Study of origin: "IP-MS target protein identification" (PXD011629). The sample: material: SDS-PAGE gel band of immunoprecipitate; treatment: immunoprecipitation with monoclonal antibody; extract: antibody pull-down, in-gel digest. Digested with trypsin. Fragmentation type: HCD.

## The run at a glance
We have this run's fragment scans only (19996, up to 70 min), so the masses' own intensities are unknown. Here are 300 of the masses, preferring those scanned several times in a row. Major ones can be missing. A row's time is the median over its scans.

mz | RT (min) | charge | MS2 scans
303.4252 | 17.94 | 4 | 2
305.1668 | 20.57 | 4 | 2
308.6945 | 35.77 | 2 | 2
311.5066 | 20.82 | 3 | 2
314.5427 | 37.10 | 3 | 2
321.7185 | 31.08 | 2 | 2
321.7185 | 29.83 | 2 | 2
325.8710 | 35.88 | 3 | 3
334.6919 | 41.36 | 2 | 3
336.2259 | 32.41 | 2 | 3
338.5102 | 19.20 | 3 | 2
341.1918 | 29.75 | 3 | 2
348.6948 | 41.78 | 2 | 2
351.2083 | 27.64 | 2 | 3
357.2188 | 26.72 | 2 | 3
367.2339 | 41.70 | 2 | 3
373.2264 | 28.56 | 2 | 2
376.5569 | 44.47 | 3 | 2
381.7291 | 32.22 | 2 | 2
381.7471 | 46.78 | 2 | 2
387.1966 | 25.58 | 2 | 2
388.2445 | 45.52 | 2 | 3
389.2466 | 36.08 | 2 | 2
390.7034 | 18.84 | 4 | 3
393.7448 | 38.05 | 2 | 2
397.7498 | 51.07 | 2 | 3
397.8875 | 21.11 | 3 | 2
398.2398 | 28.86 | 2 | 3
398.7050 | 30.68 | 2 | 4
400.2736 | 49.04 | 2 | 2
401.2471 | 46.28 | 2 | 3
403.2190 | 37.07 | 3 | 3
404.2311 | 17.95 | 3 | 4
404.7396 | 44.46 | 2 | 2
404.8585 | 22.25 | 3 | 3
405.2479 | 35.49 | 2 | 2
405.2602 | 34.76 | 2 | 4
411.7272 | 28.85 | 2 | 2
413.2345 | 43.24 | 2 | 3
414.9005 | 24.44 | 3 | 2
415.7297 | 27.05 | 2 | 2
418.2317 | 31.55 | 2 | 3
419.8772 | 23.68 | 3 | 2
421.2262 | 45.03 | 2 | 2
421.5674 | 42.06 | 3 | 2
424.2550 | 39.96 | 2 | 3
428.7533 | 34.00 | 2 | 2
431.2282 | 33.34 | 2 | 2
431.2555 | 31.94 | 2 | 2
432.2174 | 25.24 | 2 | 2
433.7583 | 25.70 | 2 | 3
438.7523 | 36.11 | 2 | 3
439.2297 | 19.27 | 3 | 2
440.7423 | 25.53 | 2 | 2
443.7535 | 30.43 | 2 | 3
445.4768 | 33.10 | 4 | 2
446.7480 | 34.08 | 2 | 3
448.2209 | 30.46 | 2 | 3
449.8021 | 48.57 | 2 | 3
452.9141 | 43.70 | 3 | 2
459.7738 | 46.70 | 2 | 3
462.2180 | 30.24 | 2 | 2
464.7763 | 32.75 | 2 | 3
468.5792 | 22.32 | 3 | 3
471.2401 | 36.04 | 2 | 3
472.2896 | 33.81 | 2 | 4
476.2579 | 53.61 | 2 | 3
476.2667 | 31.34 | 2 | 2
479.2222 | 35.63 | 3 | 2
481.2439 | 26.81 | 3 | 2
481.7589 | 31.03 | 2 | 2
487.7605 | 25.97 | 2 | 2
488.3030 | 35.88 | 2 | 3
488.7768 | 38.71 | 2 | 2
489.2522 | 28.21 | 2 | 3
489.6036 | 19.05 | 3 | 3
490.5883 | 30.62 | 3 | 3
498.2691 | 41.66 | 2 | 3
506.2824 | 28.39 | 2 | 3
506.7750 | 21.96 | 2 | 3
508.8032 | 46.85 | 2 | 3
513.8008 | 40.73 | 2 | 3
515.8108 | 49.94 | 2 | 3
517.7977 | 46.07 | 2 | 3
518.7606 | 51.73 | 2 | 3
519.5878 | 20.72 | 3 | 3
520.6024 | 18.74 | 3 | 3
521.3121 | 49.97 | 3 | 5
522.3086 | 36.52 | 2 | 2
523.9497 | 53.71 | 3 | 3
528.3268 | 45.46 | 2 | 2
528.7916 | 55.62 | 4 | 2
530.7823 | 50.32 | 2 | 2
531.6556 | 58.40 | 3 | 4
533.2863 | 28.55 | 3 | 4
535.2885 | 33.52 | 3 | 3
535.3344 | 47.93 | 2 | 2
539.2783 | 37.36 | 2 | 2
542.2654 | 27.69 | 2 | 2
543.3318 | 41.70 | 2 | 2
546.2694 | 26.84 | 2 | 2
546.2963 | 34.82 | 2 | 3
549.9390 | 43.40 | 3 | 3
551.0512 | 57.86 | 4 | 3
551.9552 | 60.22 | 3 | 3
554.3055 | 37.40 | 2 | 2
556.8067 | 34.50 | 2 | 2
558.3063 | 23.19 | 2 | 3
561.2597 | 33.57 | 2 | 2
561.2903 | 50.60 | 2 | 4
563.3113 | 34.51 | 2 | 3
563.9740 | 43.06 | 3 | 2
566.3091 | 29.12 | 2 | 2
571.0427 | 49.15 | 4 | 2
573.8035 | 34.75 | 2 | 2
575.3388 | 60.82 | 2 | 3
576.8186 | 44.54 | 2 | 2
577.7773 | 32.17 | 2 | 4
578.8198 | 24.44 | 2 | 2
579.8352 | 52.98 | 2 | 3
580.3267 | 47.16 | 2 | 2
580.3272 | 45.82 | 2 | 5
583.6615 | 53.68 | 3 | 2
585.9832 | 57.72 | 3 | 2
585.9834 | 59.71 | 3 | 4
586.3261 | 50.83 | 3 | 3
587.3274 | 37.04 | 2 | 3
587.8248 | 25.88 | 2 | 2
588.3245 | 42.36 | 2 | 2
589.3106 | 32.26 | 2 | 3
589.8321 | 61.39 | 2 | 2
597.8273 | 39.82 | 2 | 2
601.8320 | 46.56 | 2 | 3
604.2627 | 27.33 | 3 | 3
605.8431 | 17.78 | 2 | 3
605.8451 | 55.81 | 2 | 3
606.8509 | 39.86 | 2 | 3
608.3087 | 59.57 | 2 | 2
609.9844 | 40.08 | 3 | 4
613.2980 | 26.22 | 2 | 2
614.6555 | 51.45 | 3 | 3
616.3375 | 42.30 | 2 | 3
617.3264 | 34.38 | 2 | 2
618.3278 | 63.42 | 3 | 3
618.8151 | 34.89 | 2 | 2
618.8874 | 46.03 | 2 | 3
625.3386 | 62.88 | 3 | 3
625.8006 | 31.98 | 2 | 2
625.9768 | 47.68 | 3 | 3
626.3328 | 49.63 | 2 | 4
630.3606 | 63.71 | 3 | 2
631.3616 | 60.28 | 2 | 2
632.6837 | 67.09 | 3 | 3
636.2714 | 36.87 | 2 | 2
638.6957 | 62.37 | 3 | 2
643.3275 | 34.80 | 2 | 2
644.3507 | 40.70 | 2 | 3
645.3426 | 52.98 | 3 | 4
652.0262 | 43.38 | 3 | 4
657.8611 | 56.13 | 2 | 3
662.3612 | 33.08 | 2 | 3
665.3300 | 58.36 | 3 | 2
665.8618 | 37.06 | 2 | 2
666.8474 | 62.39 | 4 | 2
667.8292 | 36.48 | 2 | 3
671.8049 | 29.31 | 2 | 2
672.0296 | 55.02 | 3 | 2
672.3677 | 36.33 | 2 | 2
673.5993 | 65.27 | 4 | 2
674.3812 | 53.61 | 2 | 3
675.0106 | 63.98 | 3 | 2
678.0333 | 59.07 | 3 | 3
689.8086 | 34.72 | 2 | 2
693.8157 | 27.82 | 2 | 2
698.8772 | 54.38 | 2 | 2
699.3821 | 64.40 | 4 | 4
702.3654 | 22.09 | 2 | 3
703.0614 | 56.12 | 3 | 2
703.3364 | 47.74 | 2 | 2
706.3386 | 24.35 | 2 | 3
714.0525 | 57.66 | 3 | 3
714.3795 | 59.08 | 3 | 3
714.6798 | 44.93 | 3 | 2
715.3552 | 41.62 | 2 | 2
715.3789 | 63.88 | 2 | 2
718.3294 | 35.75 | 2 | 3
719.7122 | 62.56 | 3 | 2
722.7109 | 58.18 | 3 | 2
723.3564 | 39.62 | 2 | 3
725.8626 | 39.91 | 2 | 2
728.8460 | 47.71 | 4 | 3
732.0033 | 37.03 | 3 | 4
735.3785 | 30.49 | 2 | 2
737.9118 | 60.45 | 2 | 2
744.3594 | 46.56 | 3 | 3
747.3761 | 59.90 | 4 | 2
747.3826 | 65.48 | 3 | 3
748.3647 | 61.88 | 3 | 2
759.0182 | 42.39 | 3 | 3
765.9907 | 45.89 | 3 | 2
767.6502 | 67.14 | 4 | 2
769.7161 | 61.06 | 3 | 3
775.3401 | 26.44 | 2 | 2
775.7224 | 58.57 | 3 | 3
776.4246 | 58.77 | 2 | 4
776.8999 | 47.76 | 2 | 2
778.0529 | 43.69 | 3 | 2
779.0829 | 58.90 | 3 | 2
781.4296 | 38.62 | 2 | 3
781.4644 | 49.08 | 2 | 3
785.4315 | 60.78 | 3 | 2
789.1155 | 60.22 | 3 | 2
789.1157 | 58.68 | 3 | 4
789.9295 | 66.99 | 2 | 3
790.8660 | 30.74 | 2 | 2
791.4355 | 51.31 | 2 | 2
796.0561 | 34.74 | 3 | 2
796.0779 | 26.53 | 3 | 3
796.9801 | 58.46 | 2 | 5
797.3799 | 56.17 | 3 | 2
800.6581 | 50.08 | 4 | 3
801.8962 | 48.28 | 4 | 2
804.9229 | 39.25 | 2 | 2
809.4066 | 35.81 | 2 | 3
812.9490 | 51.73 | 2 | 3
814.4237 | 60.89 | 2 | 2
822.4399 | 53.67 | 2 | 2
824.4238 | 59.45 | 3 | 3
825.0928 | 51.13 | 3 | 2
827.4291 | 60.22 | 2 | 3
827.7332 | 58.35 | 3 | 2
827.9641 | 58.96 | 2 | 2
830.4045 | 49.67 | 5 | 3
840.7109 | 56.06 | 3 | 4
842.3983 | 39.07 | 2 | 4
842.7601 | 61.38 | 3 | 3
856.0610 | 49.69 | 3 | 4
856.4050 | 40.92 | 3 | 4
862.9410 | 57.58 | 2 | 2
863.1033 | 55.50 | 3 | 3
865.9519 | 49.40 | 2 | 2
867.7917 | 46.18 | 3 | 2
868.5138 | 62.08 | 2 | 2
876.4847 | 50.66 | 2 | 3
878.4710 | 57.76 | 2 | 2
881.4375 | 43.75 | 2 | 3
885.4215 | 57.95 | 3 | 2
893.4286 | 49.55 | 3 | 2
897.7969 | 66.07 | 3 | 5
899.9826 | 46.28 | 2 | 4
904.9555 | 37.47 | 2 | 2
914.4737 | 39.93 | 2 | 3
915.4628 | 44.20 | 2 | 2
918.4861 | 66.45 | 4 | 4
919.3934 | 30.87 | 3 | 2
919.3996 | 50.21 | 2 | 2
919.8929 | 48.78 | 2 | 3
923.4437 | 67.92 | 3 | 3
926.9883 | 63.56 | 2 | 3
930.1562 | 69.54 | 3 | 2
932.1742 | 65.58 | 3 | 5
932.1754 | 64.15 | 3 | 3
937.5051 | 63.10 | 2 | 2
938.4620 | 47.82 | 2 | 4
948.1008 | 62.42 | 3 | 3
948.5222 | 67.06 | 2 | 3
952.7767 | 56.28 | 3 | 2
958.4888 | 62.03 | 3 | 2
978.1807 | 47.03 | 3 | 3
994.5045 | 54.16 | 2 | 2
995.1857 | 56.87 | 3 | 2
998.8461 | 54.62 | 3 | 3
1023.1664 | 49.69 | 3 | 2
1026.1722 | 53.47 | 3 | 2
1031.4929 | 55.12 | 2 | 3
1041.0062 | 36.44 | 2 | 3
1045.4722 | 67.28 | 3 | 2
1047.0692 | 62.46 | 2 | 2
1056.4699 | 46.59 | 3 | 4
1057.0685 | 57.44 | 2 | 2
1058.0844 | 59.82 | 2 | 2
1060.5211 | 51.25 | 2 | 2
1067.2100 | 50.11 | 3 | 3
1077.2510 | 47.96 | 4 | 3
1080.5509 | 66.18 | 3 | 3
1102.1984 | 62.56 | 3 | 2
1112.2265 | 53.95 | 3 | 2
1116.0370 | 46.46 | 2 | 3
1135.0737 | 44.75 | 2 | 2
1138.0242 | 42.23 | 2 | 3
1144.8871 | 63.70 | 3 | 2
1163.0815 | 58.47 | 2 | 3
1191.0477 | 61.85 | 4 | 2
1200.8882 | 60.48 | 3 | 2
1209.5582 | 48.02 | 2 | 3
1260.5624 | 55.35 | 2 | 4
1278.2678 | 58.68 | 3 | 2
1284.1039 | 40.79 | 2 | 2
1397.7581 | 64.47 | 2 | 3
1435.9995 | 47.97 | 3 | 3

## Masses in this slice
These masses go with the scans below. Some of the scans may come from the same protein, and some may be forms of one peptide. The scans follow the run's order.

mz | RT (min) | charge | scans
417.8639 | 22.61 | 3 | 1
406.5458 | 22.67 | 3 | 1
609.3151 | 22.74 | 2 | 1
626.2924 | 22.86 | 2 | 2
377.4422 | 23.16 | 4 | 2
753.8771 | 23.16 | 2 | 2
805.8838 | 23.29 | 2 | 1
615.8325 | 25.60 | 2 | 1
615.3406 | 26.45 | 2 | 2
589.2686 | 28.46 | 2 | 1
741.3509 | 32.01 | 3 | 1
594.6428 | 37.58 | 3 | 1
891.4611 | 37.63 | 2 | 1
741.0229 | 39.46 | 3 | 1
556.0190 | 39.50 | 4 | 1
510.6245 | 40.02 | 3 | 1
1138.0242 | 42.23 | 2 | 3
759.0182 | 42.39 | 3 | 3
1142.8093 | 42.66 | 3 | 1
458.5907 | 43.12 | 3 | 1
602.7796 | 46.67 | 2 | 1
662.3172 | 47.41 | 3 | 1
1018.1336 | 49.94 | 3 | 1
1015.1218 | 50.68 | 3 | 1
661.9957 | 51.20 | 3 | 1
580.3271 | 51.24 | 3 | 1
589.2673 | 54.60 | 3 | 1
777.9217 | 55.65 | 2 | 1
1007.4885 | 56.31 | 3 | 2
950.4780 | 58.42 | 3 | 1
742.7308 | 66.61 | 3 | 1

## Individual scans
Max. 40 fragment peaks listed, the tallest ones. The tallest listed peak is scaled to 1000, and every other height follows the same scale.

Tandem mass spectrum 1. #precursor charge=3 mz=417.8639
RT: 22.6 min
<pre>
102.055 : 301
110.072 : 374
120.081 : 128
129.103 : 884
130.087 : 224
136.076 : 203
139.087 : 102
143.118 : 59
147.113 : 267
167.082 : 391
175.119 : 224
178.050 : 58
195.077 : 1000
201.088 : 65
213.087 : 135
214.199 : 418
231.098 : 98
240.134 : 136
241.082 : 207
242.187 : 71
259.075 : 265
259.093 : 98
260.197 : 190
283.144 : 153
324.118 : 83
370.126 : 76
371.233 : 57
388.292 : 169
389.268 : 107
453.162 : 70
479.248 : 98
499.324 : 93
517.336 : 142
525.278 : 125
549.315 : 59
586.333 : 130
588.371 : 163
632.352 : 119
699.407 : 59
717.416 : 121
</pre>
Candidate: EM(ox)EEEAEKLK
Estimated probability: 99%
Fragment annotation: 102.055 = a1 | 129.103 = y1-H2O | 130.087 = y1-NH3 | 147.113 = y1 | 213.087 = b2-CH4SO | 242.187 = y2-H2O | 259.075 = b2-H2O | 260.197 = y2 | 388.292 = y3 | 479.248 = y8-H2O++ | 499.324 = y4-H2O | 517.336 = y4 | 588.371 = y5 | 699.407 = y6-H2O | 717.416 = y6

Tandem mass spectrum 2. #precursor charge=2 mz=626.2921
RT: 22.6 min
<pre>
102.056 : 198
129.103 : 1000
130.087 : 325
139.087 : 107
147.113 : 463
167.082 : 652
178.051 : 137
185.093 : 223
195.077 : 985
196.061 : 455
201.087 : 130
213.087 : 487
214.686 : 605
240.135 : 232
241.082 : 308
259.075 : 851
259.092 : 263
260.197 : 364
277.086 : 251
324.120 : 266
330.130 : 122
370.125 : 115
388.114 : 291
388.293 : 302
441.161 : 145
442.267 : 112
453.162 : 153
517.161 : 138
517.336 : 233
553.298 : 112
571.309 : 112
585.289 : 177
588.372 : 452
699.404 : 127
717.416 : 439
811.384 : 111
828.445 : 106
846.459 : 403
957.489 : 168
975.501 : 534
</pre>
The same neutral mass as scan 1, at another charge and at about the same time. The peaks in common include scan 1's y1, y2, y3, y4, y5 and y6.
Candidate: EM(ox)EEEAEKLK
Estimated probability: 99%
Fragment annotation: 102.056 = a1 | 129.103 = y1-H2O | 130.087 = y1-NH3 | 147.113 = y1 | 201.087 = int(EA) | 213.087 = b2-CH4SO | 241.082 = int(EE-H2O) | 259.075 = b2-H2O | 259.092 = int(EE) | 260.197 = y2 | 277.086 = b2 | 330.130 = int(EEA) | 388.114 = b3-H2O | 388.293 = y3 | 442.267 = int(AEKL) | 517.161 = b4-H2O | 517.336 = y4 | 588.372 = y5 | 699.404 = y6-H2O | 717.416 = y6 | 828.445 = y7-H2O | 846.459 = y7 | 957.489 = y8-H2O | 975.501 = y8

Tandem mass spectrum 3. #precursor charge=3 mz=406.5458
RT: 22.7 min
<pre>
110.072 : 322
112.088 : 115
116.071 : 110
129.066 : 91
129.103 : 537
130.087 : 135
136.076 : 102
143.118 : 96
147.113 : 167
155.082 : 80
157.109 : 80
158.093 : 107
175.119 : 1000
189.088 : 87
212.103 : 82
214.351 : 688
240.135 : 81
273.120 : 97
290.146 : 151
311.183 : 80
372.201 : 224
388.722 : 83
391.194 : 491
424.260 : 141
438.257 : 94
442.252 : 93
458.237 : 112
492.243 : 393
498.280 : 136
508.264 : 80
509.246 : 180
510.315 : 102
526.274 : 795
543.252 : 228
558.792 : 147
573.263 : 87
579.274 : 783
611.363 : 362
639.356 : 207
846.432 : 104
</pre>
Candidate: TNRPGISTTDR
Estimated probability: 99%
Fragment annotation: 112.088 = imm. R-NH3 | 155.082 = int(PG) | 157.109 = y1-H2O | 158.093 = y1-NH3 | 175.119 = y1 | 189.088 = int(ST) | 273.120 = y2-NH3 | 290.146 = y2 | 311.183 = int(RPG) | 372.201 = b3 | 391.194 = y3 | 492.243 = y4 | 498.280 = a5 | 508.264 = b5-H2O | 509.246 = b5-NH3 | 526.274 = b5 | 558.792 = y10++ | 579.274 = y5 | 611.363 = a6 | 639.356 = b6 | 846.432 = y8

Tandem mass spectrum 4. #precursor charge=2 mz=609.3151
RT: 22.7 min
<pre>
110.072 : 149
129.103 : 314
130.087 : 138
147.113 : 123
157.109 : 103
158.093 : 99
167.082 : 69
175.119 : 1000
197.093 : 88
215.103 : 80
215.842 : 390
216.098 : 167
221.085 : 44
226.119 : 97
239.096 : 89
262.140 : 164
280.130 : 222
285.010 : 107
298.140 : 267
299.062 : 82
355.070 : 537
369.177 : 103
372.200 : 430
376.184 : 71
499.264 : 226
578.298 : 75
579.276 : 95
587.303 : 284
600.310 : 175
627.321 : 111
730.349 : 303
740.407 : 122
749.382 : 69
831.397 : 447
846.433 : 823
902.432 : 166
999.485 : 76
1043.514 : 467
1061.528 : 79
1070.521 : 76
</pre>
The same neutral mass as scan 3, at another charge and at about the same time. Shared peaks include scan 3's b3, y1, y5 and y8.
Candidate: TNRPGISTTDR
Estimated probability: 99%
Fragment annotation: 157.109 = y1-H2O | 158.093 = y1-NH3 | 175.119 = y1 | 216.098 = b2 | 372.200 = b3 | 579.276 = y5 | 600.310 = precursor-H2O++ | 749.382 = y7 | 846.433 = y8 | 1043.514 = b10

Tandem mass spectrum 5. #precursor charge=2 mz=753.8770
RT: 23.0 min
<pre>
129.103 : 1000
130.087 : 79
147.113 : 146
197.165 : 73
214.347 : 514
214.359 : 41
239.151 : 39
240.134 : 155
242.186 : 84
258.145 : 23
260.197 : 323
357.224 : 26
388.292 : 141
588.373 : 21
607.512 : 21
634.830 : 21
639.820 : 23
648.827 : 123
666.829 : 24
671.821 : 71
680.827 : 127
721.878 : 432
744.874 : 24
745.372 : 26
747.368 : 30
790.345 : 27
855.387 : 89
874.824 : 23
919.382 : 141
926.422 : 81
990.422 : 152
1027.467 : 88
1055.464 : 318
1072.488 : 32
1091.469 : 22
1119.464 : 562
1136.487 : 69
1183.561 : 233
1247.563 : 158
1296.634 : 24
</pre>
Compared with scan 1, the neutral mass is about 255.17 Da heavier. Recurring here: that scan's y1, y2, y3 and y5.
Candidate: VREM(ox)EEEAEKLK
Estimated probability: 99%
Fragment annotation: 129.103 = y1-H2O | 130.087 = y1-NH3 | 147.113 = y1 | 239.151 = b2-NH3 | 242.186 = y2-H2O | 260.197 = y2 | 357.224 = a3 | 388.292 = y3 | 588.373 = y5 | 671.821 = b11-H2O++ | 680.827 = b11++ | 721.878 = precursor-CH4SO++ | 744.874 = precursor-H2O++ | 745.372 = precursor-NH3++ | 790.345 = b6 | 855.387 = b7-CH4SO | 919.382 = b7 | 926.422 = b8-CH4SO | 990.422 = b8 | 1055.464 = b9-CH4SO | 1091.469 = a9 | 1119.464 = b9 | 1183.561 = b10-CH4SO | 1247.563 = b10

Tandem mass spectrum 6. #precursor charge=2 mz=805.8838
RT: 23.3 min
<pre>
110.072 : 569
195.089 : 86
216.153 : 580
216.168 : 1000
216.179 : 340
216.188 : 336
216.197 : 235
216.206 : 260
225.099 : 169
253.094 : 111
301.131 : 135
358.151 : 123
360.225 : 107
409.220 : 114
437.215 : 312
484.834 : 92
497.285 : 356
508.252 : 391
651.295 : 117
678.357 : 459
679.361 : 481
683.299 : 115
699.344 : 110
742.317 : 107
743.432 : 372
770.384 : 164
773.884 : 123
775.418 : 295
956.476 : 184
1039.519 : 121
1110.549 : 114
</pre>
Candidate: ALDHAM(ox)SVASDHNVK
Estimated probability: 99%
Fragment annotation: 110.072 = imm. H | 360.225 = y3 | 409.220 = a4 | 437.215 = b4 | 497.285 = y4 | 508.252 = b5 | 683.299 = b13++ | 699.344 = y6 | 742.317 = b7 | 770.384 = y7 | 773.884 = precursor-CH4SO++ | 956.476 = y9 | 1039.519 = y10-CH4SO | 1110.549 = y11-CH4SO

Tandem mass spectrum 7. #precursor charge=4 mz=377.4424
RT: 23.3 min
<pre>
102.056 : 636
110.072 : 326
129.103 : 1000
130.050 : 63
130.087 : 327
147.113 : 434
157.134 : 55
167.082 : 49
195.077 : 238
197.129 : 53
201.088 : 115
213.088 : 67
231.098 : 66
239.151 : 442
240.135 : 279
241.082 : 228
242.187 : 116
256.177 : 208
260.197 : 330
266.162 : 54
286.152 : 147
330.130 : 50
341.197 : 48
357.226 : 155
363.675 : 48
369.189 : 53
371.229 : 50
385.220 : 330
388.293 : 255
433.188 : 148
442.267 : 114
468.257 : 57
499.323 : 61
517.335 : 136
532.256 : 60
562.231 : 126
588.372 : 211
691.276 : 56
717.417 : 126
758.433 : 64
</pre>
The same neutral mass as scan 5, in a different charge state and at about the same time. Recurring here: that scan's y1, y2, y3 and y5.
Candidate: VREM(ox)EEEAEKLK
Estimated probability: 99%
Fragment annotation: 102.056 = imm. E | 129.103 = y1-H2O | 130.087 = y1-NH3 | 147.113 = y1 | 201.088 = int(EA) | 239.151 = b2-NH3 | 242.187 = y2-H2O | 256.177 = b2 | 260.197 = y2 | 286.152 = int(RE) | 330.130 = int(EEA) | 357.226 = a3 | 371.229 = int(EKL) | 385.220 = b3 | 388.293 = y3 | 433.188 = int(REM(ox)) | 442.267 = int(AEKL) | 468.257 = b4-CH4SO | 499.323 = y4-H2O | 517.335 = y4 | 532.256 = b4 | 562.231 = int(REM(ox)E) | 588.372 = y5 | 717.417 = y6

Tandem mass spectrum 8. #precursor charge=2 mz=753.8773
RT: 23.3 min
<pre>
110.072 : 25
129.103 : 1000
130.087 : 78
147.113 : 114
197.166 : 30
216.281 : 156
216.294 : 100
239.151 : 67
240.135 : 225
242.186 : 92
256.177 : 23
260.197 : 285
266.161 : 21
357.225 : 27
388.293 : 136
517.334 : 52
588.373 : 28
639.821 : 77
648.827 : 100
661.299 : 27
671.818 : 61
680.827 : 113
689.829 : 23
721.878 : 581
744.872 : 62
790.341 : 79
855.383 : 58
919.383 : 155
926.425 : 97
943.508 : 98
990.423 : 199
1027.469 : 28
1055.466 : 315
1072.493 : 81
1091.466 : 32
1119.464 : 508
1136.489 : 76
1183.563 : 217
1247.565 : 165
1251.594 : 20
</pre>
Same neutral mass as scan 7, at another charge and at about the same time. The peaks in common include that scan's b2, y1, y2, y3, y4 and y5.
Candidate: VREM(ox)EEEAEKLK
Estimated probability: 99%
Fragment annotation: 129.103 = y1-H2O | 130.087 = y1-NH3 | 147.113 = y1 | 239.151 = b2-NH3 | 242.186 = y2-H2O | 256.177 = b2 | 260.197 = y2 | 357.225 = a3 | 388.293 = y3 | 517.334 = y4 | 588.373 = y5 | 661.299 = b5 | 671.818 = b11-H2O++ | 680.827 = b11++ | 721.878 = precursor-CH4SO++ | 744.872 = precursor-H2O++ | 790.341 = b6 | 855.383 = b7-CH4SO | 919.383 = b7 | 926.425 = b8-CH4SO | 990.423 = b8 | 1055.466 = b9-CH4SO | 1091.466 = a9 | 1119.464 = b9 | 1183.563 = b10-CH4SO | 1247.565 = b10

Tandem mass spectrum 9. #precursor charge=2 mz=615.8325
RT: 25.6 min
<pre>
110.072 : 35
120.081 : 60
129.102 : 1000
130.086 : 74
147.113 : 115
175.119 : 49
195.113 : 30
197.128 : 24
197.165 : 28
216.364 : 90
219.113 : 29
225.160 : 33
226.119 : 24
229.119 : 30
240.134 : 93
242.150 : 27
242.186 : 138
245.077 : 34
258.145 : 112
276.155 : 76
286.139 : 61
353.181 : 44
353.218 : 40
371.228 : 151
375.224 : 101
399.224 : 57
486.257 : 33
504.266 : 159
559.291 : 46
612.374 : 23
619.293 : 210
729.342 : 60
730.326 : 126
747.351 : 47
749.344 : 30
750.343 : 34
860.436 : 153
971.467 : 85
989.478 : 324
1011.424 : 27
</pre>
Candidate: LKELQN(deam)EVEK
Estimated probability: 99%
Fragment annotation: 129.102 = y1-H2O | 130.086 = y1-NH3 | 147.113 = y1 | 225.160 = b2-NH3 | 229.119 = int(EV) | 242.150 = int(LQ) | 242.186 = b2 | 245.077 = int(N(deam)E) | 258.145 = y2-H2O | 276.155 = y2 | 353.218 = b3-H2O | 371.228 = b3 | 375.224 = y3 | 486.257 = y4-H2O | 504.266 = y4 | 559.291 = y9++ | 612.374 = b5 | 619.293 = y5 | 729.342 = y6-H2O | 730.326 = y6-NH3 | 747.351 = y6 | 860.436 = y7 | 971.467 = y8-H2O | 989.478 = y8

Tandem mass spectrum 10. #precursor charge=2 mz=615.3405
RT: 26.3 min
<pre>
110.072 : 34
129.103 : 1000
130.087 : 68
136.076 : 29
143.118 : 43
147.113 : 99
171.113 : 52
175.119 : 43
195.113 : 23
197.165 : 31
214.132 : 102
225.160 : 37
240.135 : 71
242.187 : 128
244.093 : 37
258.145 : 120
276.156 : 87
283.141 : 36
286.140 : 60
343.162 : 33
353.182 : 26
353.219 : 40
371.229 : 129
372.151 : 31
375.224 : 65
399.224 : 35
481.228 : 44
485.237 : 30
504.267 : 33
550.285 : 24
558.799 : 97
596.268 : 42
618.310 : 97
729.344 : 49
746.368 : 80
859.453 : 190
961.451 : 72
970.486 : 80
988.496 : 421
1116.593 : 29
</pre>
Against scan 9, this peptide measures about 0.98 Da lighter. Recurring here: scan 9's b2, b3, y1, y2, y3 and y4. Moved by the same mass, divided by the ion's charge: that scan's y5 to 618.310, y6 to 746.368, y7 to 859.453, y8 to 988.496, y9++ to 558.799.
Candidate: LKELQNEVEK
Estimated probability: 99%
Fragment annotation: 129.103 = y1-H2O | 130.087 = y1-NH3 | 147.113 = y1 | 225.160 = b2-NH3 | 242.187 = b2 | 244.093 = int(NE) | 258.145 = y2-H2O | 276.156 = y2 | 343.162 = int(NEV) | 353.219 = b3-H2O | 371.229 = b3 | 372.151 = int(QNE) | 375.224 = y3 | 485.237 = int(ELQN) | 504.267 = y4 | 550.285 = y9-NH3++ | 558.799 = y9++ | 618.310 = y5 | 729.344 = y6-NH3 | 746.368 = y6 | 859.453 = y7 | 970.486 = y8-H2O | 988.496 = y8 | 1116.593 = y9

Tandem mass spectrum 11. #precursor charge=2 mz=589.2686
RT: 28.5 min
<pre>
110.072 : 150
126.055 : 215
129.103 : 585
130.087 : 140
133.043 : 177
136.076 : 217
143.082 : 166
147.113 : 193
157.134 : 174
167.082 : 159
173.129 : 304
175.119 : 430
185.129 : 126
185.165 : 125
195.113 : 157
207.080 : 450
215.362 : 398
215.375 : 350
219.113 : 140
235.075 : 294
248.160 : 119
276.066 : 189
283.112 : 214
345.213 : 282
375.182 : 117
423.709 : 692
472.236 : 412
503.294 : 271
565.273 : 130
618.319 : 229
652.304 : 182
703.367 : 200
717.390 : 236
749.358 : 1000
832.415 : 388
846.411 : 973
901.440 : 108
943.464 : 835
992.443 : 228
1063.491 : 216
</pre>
Candidate: M(ox)SPPPSGFGER
Estimated probability: 99%
Fragment annotation: 175.119 = y1 | 195.113 = int(PP) | 207.080 = a2 | 235.075 = b2 | 375.182 = y7++ | 423.709 = y8++ | 472.236 = y9++ | 565.273 = y5 | 652.304 = y6 | 749.358 = y7 | 846.411 = y8 | 943.464 = y9

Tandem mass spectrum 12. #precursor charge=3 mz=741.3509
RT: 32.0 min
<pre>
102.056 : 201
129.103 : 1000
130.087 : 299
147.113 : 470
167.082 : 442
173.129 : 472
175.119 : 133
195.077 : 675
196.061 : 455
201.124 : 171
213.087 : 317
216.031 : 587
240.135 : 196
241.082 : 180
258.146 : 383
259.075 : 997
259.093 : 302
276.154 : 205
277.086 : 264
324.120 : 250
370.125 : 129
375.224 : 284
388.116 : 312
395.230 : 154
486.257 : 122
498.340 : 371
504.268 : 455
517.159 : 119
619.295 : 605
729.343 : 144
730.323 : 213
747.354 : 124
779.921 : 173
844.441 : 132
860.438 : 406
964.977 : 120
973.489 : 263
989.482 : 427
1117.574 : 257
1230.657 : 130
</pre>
Against scan 2, the neutral mass is about 970.46 Da heavier. Shared peaks include scan 2's b2 and y1. Moved by the same mass: that scan's y2 to 1230.657 (y10 here).
Candidate: EM(ox)EEEAEKLKELQN(deam)EVEK
Estimated probability: 99%
Fragment annotation: 102.056 = a1 | 129.103 = y1-H2O | 130.087 = y1-NH3 | 147.113 = y1 | 213.087 = b2-CH4SO | 241.082 = int(EE-H2O) | 258.146 = y2-H2O | 259.075 = b2-H2O | 259.093 = int(EE) | 276.154 = y2 | 277.086 = b2 | 375.224 = y3 | 388.116 = b3-H2O | 486.257 = y4-H2O | 504.268 = y4 | 517.159 = b4-H2O | 619.295 = y5 | 729.343 = y6-H2O | 730.323 = y6-NH3 | 747.354 = y6 | 779.921 = y13++ | 844.441 = y14++ | 860.438 = y7 | 964.977 = y16-NH3++ | 973.489 = y16++ | 989.482 = y8 | 1117.574 = y9 | 1230.657 = y10

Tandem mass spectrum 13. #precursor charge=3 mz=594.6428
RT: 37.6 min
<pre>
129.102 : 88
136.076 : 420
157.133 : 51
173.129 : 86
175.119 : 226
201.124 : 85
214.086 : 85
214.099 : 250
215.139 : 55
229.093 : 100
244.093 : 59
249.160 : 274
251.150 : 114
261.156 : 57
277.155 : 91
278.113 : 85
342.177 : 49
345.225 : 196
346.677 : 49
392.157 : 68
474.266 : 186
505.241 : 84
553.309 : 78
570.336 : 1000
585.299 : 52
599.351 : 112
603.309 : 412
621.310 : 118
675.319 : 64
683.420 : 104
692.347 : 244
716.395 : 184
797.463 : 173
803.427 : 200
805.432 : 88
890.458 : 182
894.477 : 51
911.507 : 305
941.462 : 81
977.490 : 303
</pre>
Candidate: LHNQQALSSSIEEGLR
Estimated probability: 99%
Fragment annotation: 173.129 = int(LS-CO) | 175.119 = y1 | 201.124 = int(LS) | 251.150 = b2 | 345.225 = y3 | 346.677 = b6++ | 474.266 = y4 | 585.299 = y5-H2O | 603.309 = y5 | 621.310 = b5 | 675.319 = b6-NH3 | 692.347 = b6 | 716.395 = y6 | 803.427 = y7 | 805.432 = b7 | 890.458 = y8 | 977.490 = y9

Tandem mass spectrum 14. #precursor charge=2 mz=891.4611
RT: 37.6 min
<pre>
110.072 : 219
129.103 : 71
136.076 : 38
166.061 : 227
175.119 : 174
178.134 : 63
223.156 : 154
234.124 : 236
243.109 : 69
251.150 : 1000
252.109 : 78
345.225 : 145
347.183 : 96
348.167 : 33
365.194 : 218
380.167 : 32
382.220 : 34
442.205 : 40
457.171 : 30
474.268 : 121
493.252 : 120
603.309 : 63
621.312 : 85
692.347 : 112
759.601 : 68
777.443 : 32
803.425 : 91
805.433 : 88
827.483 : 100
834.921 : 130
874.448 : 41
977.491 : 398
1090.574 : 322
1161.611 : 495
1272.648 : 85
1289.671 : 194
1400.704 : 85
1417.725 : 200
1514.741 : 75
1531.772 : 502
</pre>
Same neutral mass as scan 13, at another charge and at about the same time. Recurring here: that scan's b6, b7, y1, y3, y4, y5, y7 and y9.
Candidate: LHNQQALSSSIEEGLR
Estimated probability: 99%
Fragment annotation: 110.072 = imm. H | 175.119 = y1 | 223.156 = a2 | 243.109 = int(NQ) | 251.150 = b2 | 252.109 = int(HN) | 345.225 = y3 | 347.183 = b3-H2O | 348.167 = b3-NH3 | 365.194 = b3 | 380.167 = int(HNQ) | 442.205 = int(NQQA) | 474.268 = y4 | 493.252 = b4 | 603.309 = y5 | 621.312 = b5 | 692.347 = b6 | 777.443 = a7 | 803.425 = y7 | 805.433 = b7 | 834.921 = y15++ | 874.448 = b8-H2O | 977.491 = y9 | 1090.574 = y10 | 1161.611 = y11 | 1272.648 = y12-NH3 | 1289.671 = y12 | 1400.704 = y13-NH3 | 1417.725 = y13 | 1514.741 = y14-NH3 | 1531.772 = y14

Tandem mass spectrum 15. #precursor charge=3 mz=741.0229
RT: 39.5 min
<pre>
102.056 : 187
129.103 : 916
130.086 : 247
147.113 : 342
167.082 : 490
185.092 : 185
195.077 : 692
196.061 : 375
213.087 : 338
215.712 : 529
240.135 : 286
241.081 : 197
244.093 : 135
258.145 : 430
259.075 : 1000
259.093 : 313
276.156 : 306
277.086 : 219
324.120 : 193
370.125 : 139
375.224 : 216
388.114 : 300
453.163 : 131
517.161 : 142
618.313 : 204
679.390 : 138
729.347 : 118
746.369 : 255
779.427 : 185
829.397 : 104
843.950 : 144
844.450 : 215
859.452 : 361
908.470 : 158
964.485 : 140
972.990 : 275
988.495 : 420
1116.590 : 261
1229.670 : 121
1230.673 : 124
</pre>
Relative to scan 12, this peptide measures about 0.98 Da lighter. The peaks in common include scan 12's b2, y1, y2 and y3. Shifted by that mass: that scan's y5 to 618.313, y6 to 746.369, y7 to 859.452, y8 to 988.495, y9 to 1116.590.
Candidate: EM(ox)EEEAEKLKELQNEVEK
Estimated probability: 99%
Fragment annotation: 102.056 = a1 | 129.103 = y1-H2O | 130.086 = y1-NH3 | 147.113 = y1 | 213.087 = b2-CH4SO | 241.081 = int(EE-H2O) | 244.093 = int(NE) | 258.145 = y2-H2O | 259.075 = b2-H2O | 259.093 = int(EE) | 276.156 = y2 | 277.086 = b2 | 375.224 = y3 | 388.114 = b3-H2O | 517.161 = b4-H2O | 618.313 = y5 | 679.390 = y11++ | 729.347 = y6-NH3 | 746.369 = y6 | 779.427 = y13++ | 843.950 = y14++ | 844.450 = y14++ M+1 | 859.452 = y7 | 908.470 = y15++ | 964.485 = y16-NH3++ | 972.990 = y16++ | 988.495 = y8 | 1116.590 = y9 | 1229.670 = y10 | 1230.673 = y10 M+1

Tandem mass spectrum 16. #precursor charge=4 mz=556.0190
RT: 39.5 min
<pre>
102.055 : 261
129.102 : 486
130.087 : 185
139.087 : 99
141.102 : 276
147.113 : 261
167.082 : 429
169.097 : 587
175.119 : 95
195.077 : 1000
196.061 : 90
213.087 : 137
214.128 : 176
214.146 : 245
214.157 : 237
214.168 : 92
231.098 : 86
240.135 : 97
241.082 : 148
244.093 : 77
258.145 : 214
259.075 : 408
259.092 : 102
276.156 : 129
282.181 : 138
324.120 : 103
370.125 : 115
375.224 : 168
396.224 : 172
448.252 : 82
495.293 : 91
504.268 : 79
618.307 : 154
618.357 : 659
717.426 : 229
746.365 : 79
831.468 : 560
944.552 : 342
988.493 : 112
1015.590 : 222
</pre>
The same neutral mass as scan 15, at another charge and at about the same time. Recurring here: scan 15's y1, y2, y3, y5, y6 and y8.
Candidate: EM(ox)EEEAEKLKELQNEVEK
Estimated probability: 90%
Fragment annotation: 102.055 = a1 | 129.102 = y1-H2O | 130.087 = y1-NH3 | 147.113 = y1 | 213.087 = b2-CH4SO | 258.145 = y2-H2O | 259.075 = b2-H2O | 276.156 = y2 | 375.224 = y3 | 504.268 = y4 | 618.307 = y5 | 746.365 = y6 | 988.493 = y8

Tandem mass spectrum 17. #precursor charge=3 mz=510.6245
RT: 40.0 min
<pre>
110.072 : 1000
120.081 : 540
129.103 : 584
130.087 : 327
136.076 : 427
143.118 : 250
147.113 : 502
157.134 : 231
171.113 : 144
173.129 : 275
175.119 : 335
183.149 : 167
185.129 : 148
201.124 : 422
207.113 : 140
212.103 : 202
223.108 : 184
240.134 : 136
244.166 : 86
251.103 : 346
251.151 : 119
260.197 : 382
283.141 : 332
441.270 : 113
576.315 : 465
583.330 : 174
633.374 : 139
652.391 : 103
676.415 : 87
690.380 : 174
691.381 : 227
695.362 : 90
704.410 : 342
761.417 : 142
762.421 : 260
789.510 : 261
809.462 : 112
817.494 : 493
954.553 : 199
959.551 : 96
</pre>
Candidate: RLYSLALHPNAFK
Estimated probability: 99%
Fragment annotation: 110.072 = imm. H | 120.081 = imm. F | 129.103 = y1-H2O | 130.087 = y1-NH3 | 136.076 = imm. Y | 147.113 = y1 | 157.134 = int(LA-CO) | 173.129 = int(SL-CO) | 185.129 = int(LA) | 201.124 = int(SL) | 212.103 = int(PN) | 223.108 = int(YS-CO) | 240.134 = y4++ | 251.103 = int(YS) | 251.151 = int(LH) | 283.141 = int(PNA) | 576.315 = y5 | 583.330 = b10++ | 633.374 = b5 | 676.415 = a6 | 704.410 = b6 | 817.494 = b7 | 954.553 = b8

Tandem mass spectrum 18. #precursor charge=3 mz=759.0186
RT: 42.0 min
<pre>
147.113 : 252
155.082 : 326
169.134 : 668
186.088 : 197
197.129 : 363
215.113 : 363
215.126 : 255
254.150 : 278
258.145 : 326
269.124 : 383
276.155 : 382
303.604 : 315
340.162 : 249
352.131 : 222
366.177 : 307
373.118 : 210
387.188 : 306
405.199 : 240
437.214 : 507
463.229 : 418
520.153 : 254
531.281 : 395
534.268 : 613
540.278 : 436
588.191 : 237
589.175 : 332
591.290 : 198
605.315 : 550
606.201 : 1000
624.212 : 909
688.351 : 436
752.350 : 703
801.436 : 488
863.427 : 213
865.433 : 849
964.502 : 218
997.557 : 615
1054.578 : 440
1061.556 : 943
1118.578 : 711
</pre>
Candidate: QMNM(diox)SPPPGNAGPVIM(ox)SIEEK
Estimated probability: 45%
Close rivals: QM(diox)NMSPPPGNAGPVIM(ox)SIEEK [40%]
Fragment annotation, assuming the first: 147.113 = y1 | 155.082 = int(PG) | 169.134 = int(PV-CO) | 186.088 = int(NA) | 197.129 = int(PV) | 254.150 = int(GPV) | 258.145 = y2-H2O | 269.124 = int(PGN) | 276.155 = y2 | 340.162 = int(PGNA) | 366.177 = int(PPGN) | 387.188 = y3-H2O | 405.199 = y3 | 437.214 = int(PPGNA) | 463.229 = int(PPPGN) | 520.153 = b4-NH3 | 531.281 = y9++ | 534.268 = int(PPPGNA) | 605.315 = y5 | 606.201 = b5-H2O | 624.212 = b5 | 688.351 = y6-CH4SO | 752.350 = y6 | 801.436 = y7-CH4SO | 865.433 = y7 | 964.502 = y8 | 997.557 = y9-CH4SO | 1054.578 = y10-CH4SO | 1061.556 = y9 | 1118.578 = y10

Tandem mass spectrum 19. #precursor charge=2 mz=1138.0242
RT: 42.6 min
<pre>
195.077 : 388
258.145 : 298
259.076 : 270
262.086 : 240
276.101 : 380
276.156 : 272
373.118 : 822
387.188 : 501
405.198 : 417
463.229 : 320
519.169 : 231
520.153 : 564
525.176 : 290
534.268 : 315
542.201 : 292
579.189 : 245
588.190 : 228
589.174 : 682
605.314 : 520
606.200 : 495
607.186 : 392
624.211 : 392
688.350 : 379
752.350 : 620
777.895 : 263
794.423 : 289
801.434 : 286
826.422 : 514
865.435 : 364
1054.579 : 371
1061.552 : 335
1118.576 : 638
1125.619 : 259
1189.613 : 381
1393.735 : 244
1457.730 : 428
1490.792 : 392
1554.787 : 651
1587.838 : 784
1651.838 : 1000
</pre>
Candidate: QMNM(diox)SPPPGNAGPVIM(ox)SIEEK
Estimated probability: 45%
Close rivals: QM(diox)NMSPPPGNAGPVIM(ox)SIEEK [45%]; none of these [10%]
Fragment annotation, assuming the first: 258.145 = y2-H2O | 276.156 = y2 | 387.188 = y3-H2O | 405.198 = y3 | 463.229 = int(PPPGN) | 519.169 = b4-H2O | 520.153 = b4-NH3 | 534.268 = int(PPPGNA) | 605.314 = y5 | 606.200 = b5-H2O | 607.186 = b5-NH3 | 624.211 = b5 | 688.350 = y6-CH4SO | 752.350 = y6 | 777.895 = y15++ | 794.423 = y16-CH4SO++ | 801.434 = y7-CH4SO | 826.422 = y16++ | 865.435 = y7 | 1054.579 = y10-CH4SO | 1061.552 = y9 | 1118.576 = y10 | 1125.619 = y11-CH4SO | 1189.613 = y11 | 1393.735 = y14-CH4SO | 1457.730 = y14 | 1490.792 = y15-CH4SO | 1554.787 = y15 | 1587.838 = y16-CH4SO | 1651.838 = y16

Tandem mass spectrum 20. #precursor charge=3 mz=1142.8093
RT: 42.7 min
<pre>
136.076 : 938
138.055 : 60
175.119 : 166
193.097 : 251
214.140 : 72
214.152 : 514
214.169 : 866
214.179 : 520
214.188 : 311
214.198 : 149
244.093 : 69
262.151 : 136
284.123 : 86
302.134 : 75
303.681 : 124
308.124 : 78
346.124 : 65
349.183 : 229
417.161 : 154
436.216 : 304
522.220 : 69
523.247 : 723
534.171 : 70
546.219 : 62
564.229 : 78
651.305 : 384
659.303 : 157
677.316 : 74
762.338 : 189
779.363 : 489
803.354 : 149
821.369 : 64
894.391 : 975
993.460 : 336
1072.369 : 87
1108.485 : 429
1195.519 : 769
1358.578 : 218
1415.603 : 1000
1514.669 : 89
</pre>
Candidate: unidentified

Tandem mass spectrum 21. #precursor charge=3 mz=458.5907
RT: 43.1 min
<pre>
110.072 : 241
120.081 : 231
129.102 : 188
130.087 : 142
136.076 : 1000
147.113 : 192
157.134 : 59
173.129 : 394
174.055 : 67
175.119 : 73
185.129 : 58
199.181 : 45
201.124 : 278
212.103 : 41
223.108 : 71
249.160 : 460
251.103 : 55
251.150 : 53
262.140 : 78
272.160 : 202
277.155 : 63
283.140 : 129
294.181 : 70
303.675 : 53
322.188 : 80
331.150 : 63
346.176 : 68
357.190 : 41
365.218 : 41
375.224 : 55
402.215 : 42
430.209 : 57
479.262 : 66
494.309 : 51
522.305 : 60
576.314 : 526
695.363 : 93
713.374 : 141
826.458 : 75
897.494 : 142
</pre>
Candidate: LYSLALHPNAFK
Estimated probability: 99%
Fragment annotation: 110.072 = imm. H | 120.081 = imm. F | 129.102 = y1-H2O | 130.087 = y1-NH3 | 136.076 = imm. Y | 147.113 = y1 | 157.134 = int(LA-CO) | 173.129 = int(SL-CO) | 185.129 = int(LA) | 201.124 = int(SL) | 212.103 = int(PN) | 223.108 = int(YS-CO) | 249.160 = a2 | 251.103 = int(YS) | 251.150 = int(LH) | 272.160 = int(SLA) | 277.155 = b2 | 283.140 = int(PNA) | 294.181 = y2 | 322.188 = int(ALH) | 346.176 = b3-H2O | 357.190 = y6++ | 365.218 = y3 | 430.209 = int(PNAF) | 479.262 = y4 | 576.314 = y5 | 713.374 = y6 | 826.458 = y7 | 897.494 = y8

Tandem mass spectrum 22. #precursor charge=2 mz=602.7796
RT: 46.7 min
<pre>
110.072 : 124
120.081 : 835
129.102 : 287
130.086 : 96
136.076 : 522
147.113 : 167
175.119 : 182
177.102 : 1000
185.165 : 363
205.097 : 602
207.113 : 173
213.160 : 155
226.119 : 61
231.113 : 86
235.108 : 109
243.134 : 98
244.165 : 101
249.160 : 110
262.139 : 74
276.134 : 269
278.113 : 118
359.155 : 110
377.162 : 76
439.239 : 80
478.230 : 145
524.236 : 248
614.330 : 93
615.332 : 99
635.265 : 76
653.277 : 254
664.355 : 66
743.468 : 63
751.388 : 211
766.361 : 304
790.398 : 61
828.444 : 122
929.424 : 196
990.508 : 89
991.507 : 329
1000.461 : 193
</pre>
Candidate: GFAYIEFS(fo)DK
Estimated probability: 90%
Fragment annotation: 120.081 = imm. F | 129.102 = y1-H2O | 130.086 = y1-NH3 | 136.076 = imm. Y | 147.113 = y1 | 177.102 = a2 | 205.097 = b2 | 207.113 = int(AY-CO) | 235.108 = int(AY) | 243.134 = int(IE) | 262.139 = y2 | 276.134 = b3 | 359.155 = y3-H2O | 377.162 = y3 | 524.236 = y4 | 635.265 = y5-H2O | 653.277 = y5 | 766.361 = y6 | 929.424 = y7 | 1000.461 = y8

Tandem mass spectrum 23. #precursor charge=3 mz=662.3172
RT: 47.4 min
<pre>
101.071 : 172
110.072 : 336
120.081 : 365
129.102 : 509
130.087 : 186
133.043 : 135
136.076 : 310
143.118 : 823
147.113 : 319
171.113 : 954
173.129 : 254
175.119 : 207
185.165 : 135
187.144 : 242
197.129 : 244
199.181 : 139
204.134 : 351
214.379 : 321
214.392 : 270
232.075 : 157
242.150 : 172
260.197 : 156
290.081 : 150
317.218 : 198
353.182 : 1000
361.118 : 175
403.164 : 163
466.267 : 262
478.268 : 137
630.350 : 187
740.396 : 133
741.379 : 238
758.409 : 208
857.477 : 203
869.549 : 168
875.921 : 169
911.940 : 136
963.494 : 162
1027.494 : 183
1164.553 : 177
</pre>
Candidate: VAAC(cam)ELLHSM(diox)VM(ox)FMLGK
Estimated probability: 25%
Close rivals: VAAC(cam)ELLHSM(diox)VMFM(ox)LGK [10%]; VAAC(cam)ELLHSMVM(diox)FM(ox)LGK [5%]; none of these [60%]
Fragment annotation, assuming the first: 110.072 = imm. H | 120.081 = imm. F | 129.102 = y1-H2O | 130.087 = y1-NH3 | 133.043 = imm. C(cam) | 143.118 = a2 | 147.113 = y1 | 171.113 = b2 | 204.134 = y2 | 242.150 = b3 | 317.218 = y3 | 361.118 = int(AC(cam)E) | 403.164 = int(C(cam)EL) | 1027.494 = y9-CH4SO | 1164.553 = y10-CH4SO

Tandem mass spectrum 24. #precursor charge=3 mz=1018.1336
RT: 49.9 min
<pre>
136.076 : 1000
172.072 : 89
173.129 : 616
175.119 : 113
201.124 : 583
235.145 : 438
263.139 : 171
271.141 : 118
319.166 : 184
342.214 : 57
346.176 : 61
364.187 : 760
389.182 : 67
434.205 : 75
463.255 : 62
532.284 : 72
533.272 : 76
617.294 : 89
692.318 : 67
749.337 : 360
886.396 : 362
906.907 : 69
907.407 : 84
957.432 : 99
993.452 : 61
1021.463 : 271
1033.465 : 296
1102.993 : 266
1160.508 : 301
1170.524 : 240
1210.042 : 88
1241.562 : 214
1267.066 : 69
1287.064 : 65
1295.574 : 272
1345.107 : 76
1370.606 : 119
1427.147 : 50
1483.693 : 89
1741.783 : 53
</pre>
Candidate: SIYVGNVDYGATAEELEAHFHGC(cam)GSVNR
Estimated probability: 99%
Fragment annotation: 136.076 = imm. Y | 172.072 = int(GN) | 173.129 = a2 | 175.119 = y1 | 201.124 = b2 | 235.145 = int(YV-CO) | 263.139 = int(YV) | 271.141 = int(VGN) | 346.176 = b3-H2O | 364.187 = b3 | 434.205 = int(YVGN) | 463.255 = b4 | 532.284 = y5 | 617.294 = b6-NH3 | 692.318 = y6 | 749.337 = y7 | 886.396 = y8 | 906.907 = y16++ | 907.407 = y16++ M+1 | 957.432 = y17++ | 1021.463 = y19++ | 1033.465 = y9 | 1102.993 = y20++ | 1160.508 = y21++ | 1170.524 = y10 | 1210.042 = y22++ | 1241.562 = y11 | 1267.066 = y23++ | 1287.064 = y24-NH3++ | 1295.574 = y24++ | 1345.107 = y25++ | 1370.606 = y12 | 1483.693 = y13 | 1741.783 = y15

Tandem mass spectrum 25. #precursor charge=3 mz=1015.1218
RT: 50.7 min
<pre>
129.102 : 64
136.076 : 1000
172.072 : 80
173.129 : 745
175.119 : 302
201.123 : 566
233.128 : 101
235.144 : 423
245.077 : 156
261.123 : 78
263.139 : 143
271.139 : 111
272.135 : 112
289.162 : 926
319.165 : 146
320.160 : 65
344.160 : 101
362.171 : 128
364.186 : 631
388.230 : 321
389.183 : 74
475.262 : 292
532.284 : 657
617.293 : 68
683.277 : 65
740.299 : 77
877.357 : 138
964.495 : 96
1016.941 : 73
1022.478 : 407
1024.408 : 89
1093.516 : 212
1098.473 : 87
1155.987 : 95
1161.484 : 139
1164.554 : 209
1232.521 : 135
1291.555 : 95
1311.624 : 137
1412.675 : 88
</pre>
Against scan 24, the neutral mass is about 9.04 Da lighter. The peaks in common include that scan's b2, b3, y1 and y5. Moved by the same mass: scan 24's y6 to 683.277, y7 to 740.299, y8 to 877.357, y10 to 1161.484, y11 to 1232.521.
Candidate: SIYVGNVDYGATAEELEAHFHGC(triox)GSVNR
Estimated probability: 90%
Fragment annotation: 136.076 = imm. Y | 172.072 = int(GN) | 173.129 = a2 | 175.119 = y1 | 201.123 = b2 | 235.144 = int(YV-CO) | 263.139 = int(YV) | 271.139 = int(VGN) | 272.135 = y2-NH3 | 289.162 = y2 | 320.160 = int(YVG) | 364.186 = b3 | 388.230 = y3 | 475.262 = y4 | 532.284 = y5 | 617.293 = b6-NH3 | 683.277 = y6 | 740.299 = y7 | 877.357 = y8 | 1016.941 = y19++ | 1098.473 = y20++ | 1155.987 = y21++ | 1161.484 = y10 | 1232.521 = y11 | 1311.624 = b13

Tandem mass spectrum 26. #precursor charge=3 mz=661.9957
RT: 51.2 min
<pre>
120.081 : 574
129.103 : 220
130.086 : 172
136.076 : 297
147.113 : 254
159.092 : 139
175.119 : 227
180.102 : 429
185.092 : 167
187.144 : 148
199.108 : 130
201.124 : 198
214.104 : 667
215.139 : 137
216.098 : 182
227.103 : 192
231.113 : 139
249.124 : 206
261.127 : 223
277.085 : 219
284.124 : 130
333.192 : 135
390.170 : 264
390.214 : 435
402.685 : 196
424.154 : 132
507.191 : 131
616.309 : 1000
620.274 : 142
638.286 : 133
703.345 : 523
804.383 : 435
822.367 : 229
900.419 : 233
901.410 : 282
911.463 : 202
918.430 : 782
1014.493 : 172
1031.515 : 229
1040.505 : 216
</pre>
Candidate: IM(ox)EFTTTLLNTSPEGWK
Estimated probability: 99%
Fragment annotation: 120.081 = imm. F | 129.103 = y1-H2O | 130.086 = y1-NH3 | 147.113 = y1 | 159.092 = imm. W | 185.092 = int(SP) | 187.144 = int(TL-CO) | 199.108 = int(PE-CO) | 215.139 = int(TL) | 216.098 = int(NT) | 227.103 = int(PE) | 231.113 = int(FT-H2O) | 249.124 = int(FT) | 261.127 = b2 | 277.085 = int(M(ox)E) | 284.124 = int(PEG) | 333.192 = y2 | 390.170 = b3 | 390.214 = y3 | 424.154 = int(M(ox)EF) | 616.309 = y5 | 620.274 = b5-H2O | 638.286 = b5 | 703.345 = y6 | 804.383 = y7 | 822.367 = b7-H2O | 900.419 = y8-H2O | 901.410 = y8-NH3 | 918.430 = y8 | 1014.493 = y9-NH3 | 1031.515 = y9

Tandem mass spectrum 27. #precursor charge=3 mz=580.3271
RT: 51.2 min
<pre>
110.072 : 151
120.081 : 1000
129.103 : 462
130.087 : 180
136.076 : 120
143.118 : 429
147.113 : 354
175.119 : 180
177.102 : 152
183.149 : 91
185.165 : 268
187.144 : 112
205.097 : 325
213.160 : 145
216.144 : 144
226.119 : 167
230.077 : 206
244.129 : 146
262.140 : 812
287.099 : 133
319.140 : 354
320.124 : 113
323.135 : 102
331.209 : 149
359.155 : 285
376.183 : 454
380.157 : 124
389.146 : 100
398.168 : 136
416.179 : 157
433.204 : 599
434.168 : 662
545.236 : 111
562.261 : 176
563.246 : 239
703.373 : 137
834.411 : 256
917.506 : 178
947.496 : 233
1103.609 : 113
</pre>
Candidate: unidentified

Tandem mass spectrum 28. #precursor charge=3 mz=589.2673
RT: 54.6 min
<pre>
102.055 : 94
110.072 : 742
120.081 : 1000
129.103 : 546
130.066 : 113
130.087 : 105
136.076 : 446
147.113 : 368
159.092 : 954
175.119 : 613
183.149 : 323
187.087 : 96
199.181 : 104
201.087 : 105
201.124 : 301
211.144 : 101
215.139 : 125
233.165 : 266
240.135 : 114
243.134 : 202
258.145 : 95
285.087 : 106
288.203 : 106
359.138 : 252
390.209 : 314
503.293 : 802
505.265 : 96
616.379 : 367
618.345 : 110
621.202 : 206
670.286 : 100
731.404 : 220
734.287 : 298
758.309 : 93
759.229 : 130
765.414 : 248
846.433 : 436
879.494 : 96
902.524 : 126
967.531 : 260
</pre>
Candidate: M(ox)DPM(ox)NIWDDIITNR
Estimated probability: 99%
Fragment annotation: 159.092 = imm. W | 175.119 = y1 | 359.138 = int(PM(ox)N) | 390.209 = y3 | 503.293 = y4 | 616.379 = y5 | 621.202 = b5 | 670.286 = b6-CH4SO | 731.404 = y6 | 734.287 = b6 | 846.433 = y7

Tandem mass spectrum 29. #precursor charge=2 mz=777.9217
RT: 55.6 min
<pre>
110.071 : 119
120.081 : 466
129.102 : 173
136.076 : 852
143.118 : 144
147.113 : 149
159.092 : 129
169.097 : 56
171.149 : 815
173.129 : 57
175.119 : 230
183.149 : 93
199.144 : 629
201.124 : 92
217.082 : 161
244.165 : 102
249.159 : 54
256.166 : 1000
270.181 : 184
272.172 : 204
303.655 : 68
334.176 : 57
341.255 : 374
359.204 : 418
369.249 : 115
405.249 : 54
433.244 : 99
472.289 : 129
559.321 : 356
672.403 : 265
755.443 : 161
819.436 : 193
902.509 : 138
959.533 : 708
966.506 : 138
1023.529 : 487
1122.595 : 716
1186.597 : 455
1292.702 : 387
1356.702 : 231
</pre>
Candidate: VVGLYGFM(ox)LSISPR
Estimated probability: 99%
Fragment annotation: 120.081 = imm. F | 136.076 = imm. Y | 171.149 = a2 | 173.129 = int(LS-CO) | 175.119 = y1 | 199.144 = b2 | 201.124 = int(LS) | 256.166 = b3 | 270.181 = int(VGL) | 272.172 = y2 | 334.176 = int(GLY) | 341.255 = a4 | 359.204 = y3 | 369.249 = b4 | 433.244 = int(VGLY) | 472.289 = y4 | 559.321 = y5 | 672.403 = y6 | 755.443 = y7-CH4SO | 819.436 = y7 | 902.509 = y8-CH4SO | 959.533 = y9-CH4SO | 966.506 = y8 | 1023.529 = y9 | 1122.595 = y10-CH4SO | 1186.597 = y10 | 1292.702 = y12-CH4SO | 1356.702 = y12

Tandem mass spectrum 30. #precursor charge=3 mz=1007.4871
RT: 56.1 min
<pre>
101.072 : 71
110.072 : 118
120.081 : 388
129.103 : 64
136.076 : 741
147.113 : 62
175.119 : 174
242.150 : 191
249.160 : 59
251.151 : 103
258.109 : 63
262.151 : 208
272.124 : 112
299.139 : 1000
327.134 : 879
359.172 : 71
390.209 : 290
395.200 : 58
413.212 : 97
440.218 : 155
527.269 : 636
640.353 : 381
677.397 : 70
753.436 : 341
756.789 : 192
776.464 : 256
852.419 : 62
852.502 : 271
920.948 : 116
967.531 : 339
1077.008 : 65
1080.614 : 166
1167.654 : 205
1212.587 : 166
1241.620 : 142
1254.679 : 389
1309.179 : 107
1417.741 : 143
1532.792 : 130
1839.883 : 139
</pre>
Candidate: YYIQNGIQSFM(ox)QNYSSIDVLLHQSR
Estimated probability: 99%
Fragment annotation: 101.072 = imm. Q | 110.072 = imm. H | 120.081 = imm. F | 136.076 = imm. Y | 175.119 = y1 | 242.150 = int(IQ) | 251.151 = int(LH) | 262.151 = y2 | 299.139 = a2 | 327.134 = b2 | 390.209 = y3 | 413.212 = int(IQNG) | 440.218 = b3 | 527.269 = y4 | 640.353 = y5 | 753.436 = y6 | 852.419 = b7 | 852.502 = y7 | 967.531 = y8 | 1080.614 = y9 | 1167.654 = y10 | 1254.679 = y11 | 1417.741 = y12

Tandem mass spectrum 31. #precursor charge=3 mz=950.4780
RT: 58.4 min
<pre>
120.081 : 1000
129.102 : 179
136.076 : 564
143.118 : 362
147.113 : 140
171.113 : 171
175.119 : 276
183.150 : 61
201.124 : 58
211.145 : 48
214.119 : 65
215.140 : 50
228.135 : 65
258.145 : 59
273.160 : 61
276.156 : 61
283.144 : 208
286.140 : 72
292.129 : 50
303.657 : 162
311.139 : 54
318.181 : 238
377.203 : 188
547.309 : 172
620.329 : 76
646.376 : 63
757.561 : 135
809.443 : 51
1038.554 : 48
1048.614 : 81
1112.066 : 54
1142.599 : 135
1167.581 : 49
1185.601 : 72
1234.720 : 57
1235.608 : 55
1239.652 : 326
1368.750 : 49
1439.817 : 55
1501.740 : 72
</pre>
Candidate: unidentified

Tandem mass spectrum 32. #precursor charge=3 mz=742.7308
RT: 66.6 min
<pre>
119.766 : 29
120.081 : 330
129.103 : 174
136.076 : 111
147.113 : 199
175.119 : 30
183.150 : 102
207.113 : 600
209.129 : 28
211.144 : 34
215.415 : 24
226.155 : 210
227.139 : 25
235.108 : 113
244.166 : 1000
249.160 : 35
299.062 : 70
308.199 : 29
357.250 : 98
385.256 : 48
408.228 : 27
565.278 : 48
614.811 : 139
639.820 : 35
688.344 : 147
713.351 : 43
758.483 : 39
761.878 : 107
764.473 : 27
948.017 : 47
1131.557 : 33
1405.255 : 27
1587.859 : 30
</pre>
Candidate: SFPPLADRFM(ox)NAVFFLLPK
Estimated probability: 90%
Fragment annotation: 120.081 = imm. F | 129.103 = y1-H2O | 147.113 = y1 | 183.150 = int(PL-CO) | 207.113 = a2 | 211.144 = int(PL) | 226.155 = y2-H2O | 227.139 = y2-NH3 | 235.108 = b2 | 244.166 = y2 | 308.199 = int(PPL) | 357.250 = y3 | 408.228 = int(FFL) | 764.473 = y6 | 948.017 = y16++

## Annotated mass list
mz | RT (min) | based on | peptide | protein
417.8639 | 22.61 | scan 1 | EM(ox)EEEAEKLK | PABPN1 (or a close relative)
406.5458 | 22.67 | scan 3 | TNRPGISTTDR | PABPN1 (or a close relative)
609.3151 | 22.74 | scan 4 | TNRPGISTTDR | PABPN1 (or a close relative)
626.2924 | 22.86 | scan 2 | EM(ox)EEEAEKLK | PABPN1 (or a close relative)
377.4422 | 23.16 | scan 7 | VREM(ox)EEEAEKLK | PABPN1 (or a close relative)
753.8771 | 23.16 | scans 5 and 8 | VREM(ox)EEEAEKLK | PABPN1 (or a close relative)
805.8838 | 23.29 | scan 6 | ALDHAM(ox)SVASDHNVK | PAXBP1
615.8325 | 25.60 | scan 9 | LKELQN(deam)EVEK | PABPN1 (or a close relative)
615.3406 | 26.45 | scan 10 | LKELQNEVEK | PABPN1 (or a close relative)
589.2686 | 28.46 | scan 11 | M(ox)SPPPSGFGER | RAVER1
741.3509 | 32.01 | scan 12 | EM(ox)EEEAEKLKELQN(deam)EVEK | PABPN1 (or a close relative)
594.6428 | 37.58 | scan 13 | LHNQQALSSSIEEGLR | RING1
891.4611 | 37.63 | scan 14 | LHNQQALSSSIEEGLR | RING1
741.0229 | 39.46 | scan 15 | EM(ox)EEEAEKLKELQNEVEK | PABPN1 (or a close relative)
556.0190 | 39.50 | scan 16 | EM(ox)EEEAEKLKELQNEVEK | PABPN1 (or a close relative)
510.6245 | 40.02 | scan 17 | RLYSLALHPNAFK | PRKDC
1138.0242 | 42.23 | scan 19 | QMNM(diox)SPPPGNAGPVIM(ox)SIEEK (site uncertain) | PABPN1 (or a close relative)
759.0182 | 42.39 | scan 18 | QMNM(diox)SPPPGNAGPVIM(ox)SIEEK (site uncertain) | PABPN1 (or a close relative)
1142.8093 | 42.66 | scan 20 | unassigned | -
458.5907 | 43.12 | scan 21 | LYSLALHPNAFK | PRKDC
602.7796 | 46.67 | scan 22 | GFAYIEFS(fo)DK | PABPN1 (or a close relative)
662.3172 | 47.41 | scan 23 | VAAC(cam)ELLHSM(diox)VM(ox)FMLGK (only a guess) | PRKDC, if the peptide is right
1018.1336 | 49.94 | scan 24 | SIYVGNVDYGATAEELEAHFHGC(cam)GSVNR | PABPN1 (or a close relative)
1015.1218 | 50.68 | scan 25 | SIYVGNVDYGATAEELEAHFHGC(triox)GSVNR | PABPN1 (or a close relative)
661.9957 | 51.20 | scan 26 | IM(ox)EFTTTLLNTSPEGWK | PRKDC
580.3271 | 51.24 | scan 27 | unassigned | -
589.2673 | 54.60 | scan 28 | M(ox)DPM(ox)NIWDDIITNR | PRKDC
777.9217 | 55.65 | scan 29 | VVGLYGFM(ox)LSISPR | TAP2
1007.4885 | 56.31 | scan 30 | YYIQNGIQSFM(ox)QNYSSIDVLLHQSR | PRKDC
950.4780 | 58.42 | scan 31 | unassigned | -
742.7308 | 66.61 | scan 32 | SFPPLADRFM(ox)NAVFFLLPK | PRKDC

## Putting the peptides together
- Scans 1, 2, 3, 4, 5, 7, 8, 9, 10, 12, 15, 16, 18, 19, 22, 24 and 25: 8 peptides of Polyadenylate-binding protein 2 (PABPN1, Q86U42, Homo sapiens). These scans cover residues 126-166, 173-200, 214-223 and 249-259 of its 306 residues. Each could also come from a close relative.
- Scans 17, 21, 26, 28, 30 and 32: 6 peptides of DNA-dependent protein kinase catalytic subunit (PRKDC, P78527, Homo sapiens). These scans cover residues 1062-1074, 1341-1357, 2370-2388, 3101-3125 and 3173-3186 of its 4128 residues. Scan 23 may belong here too.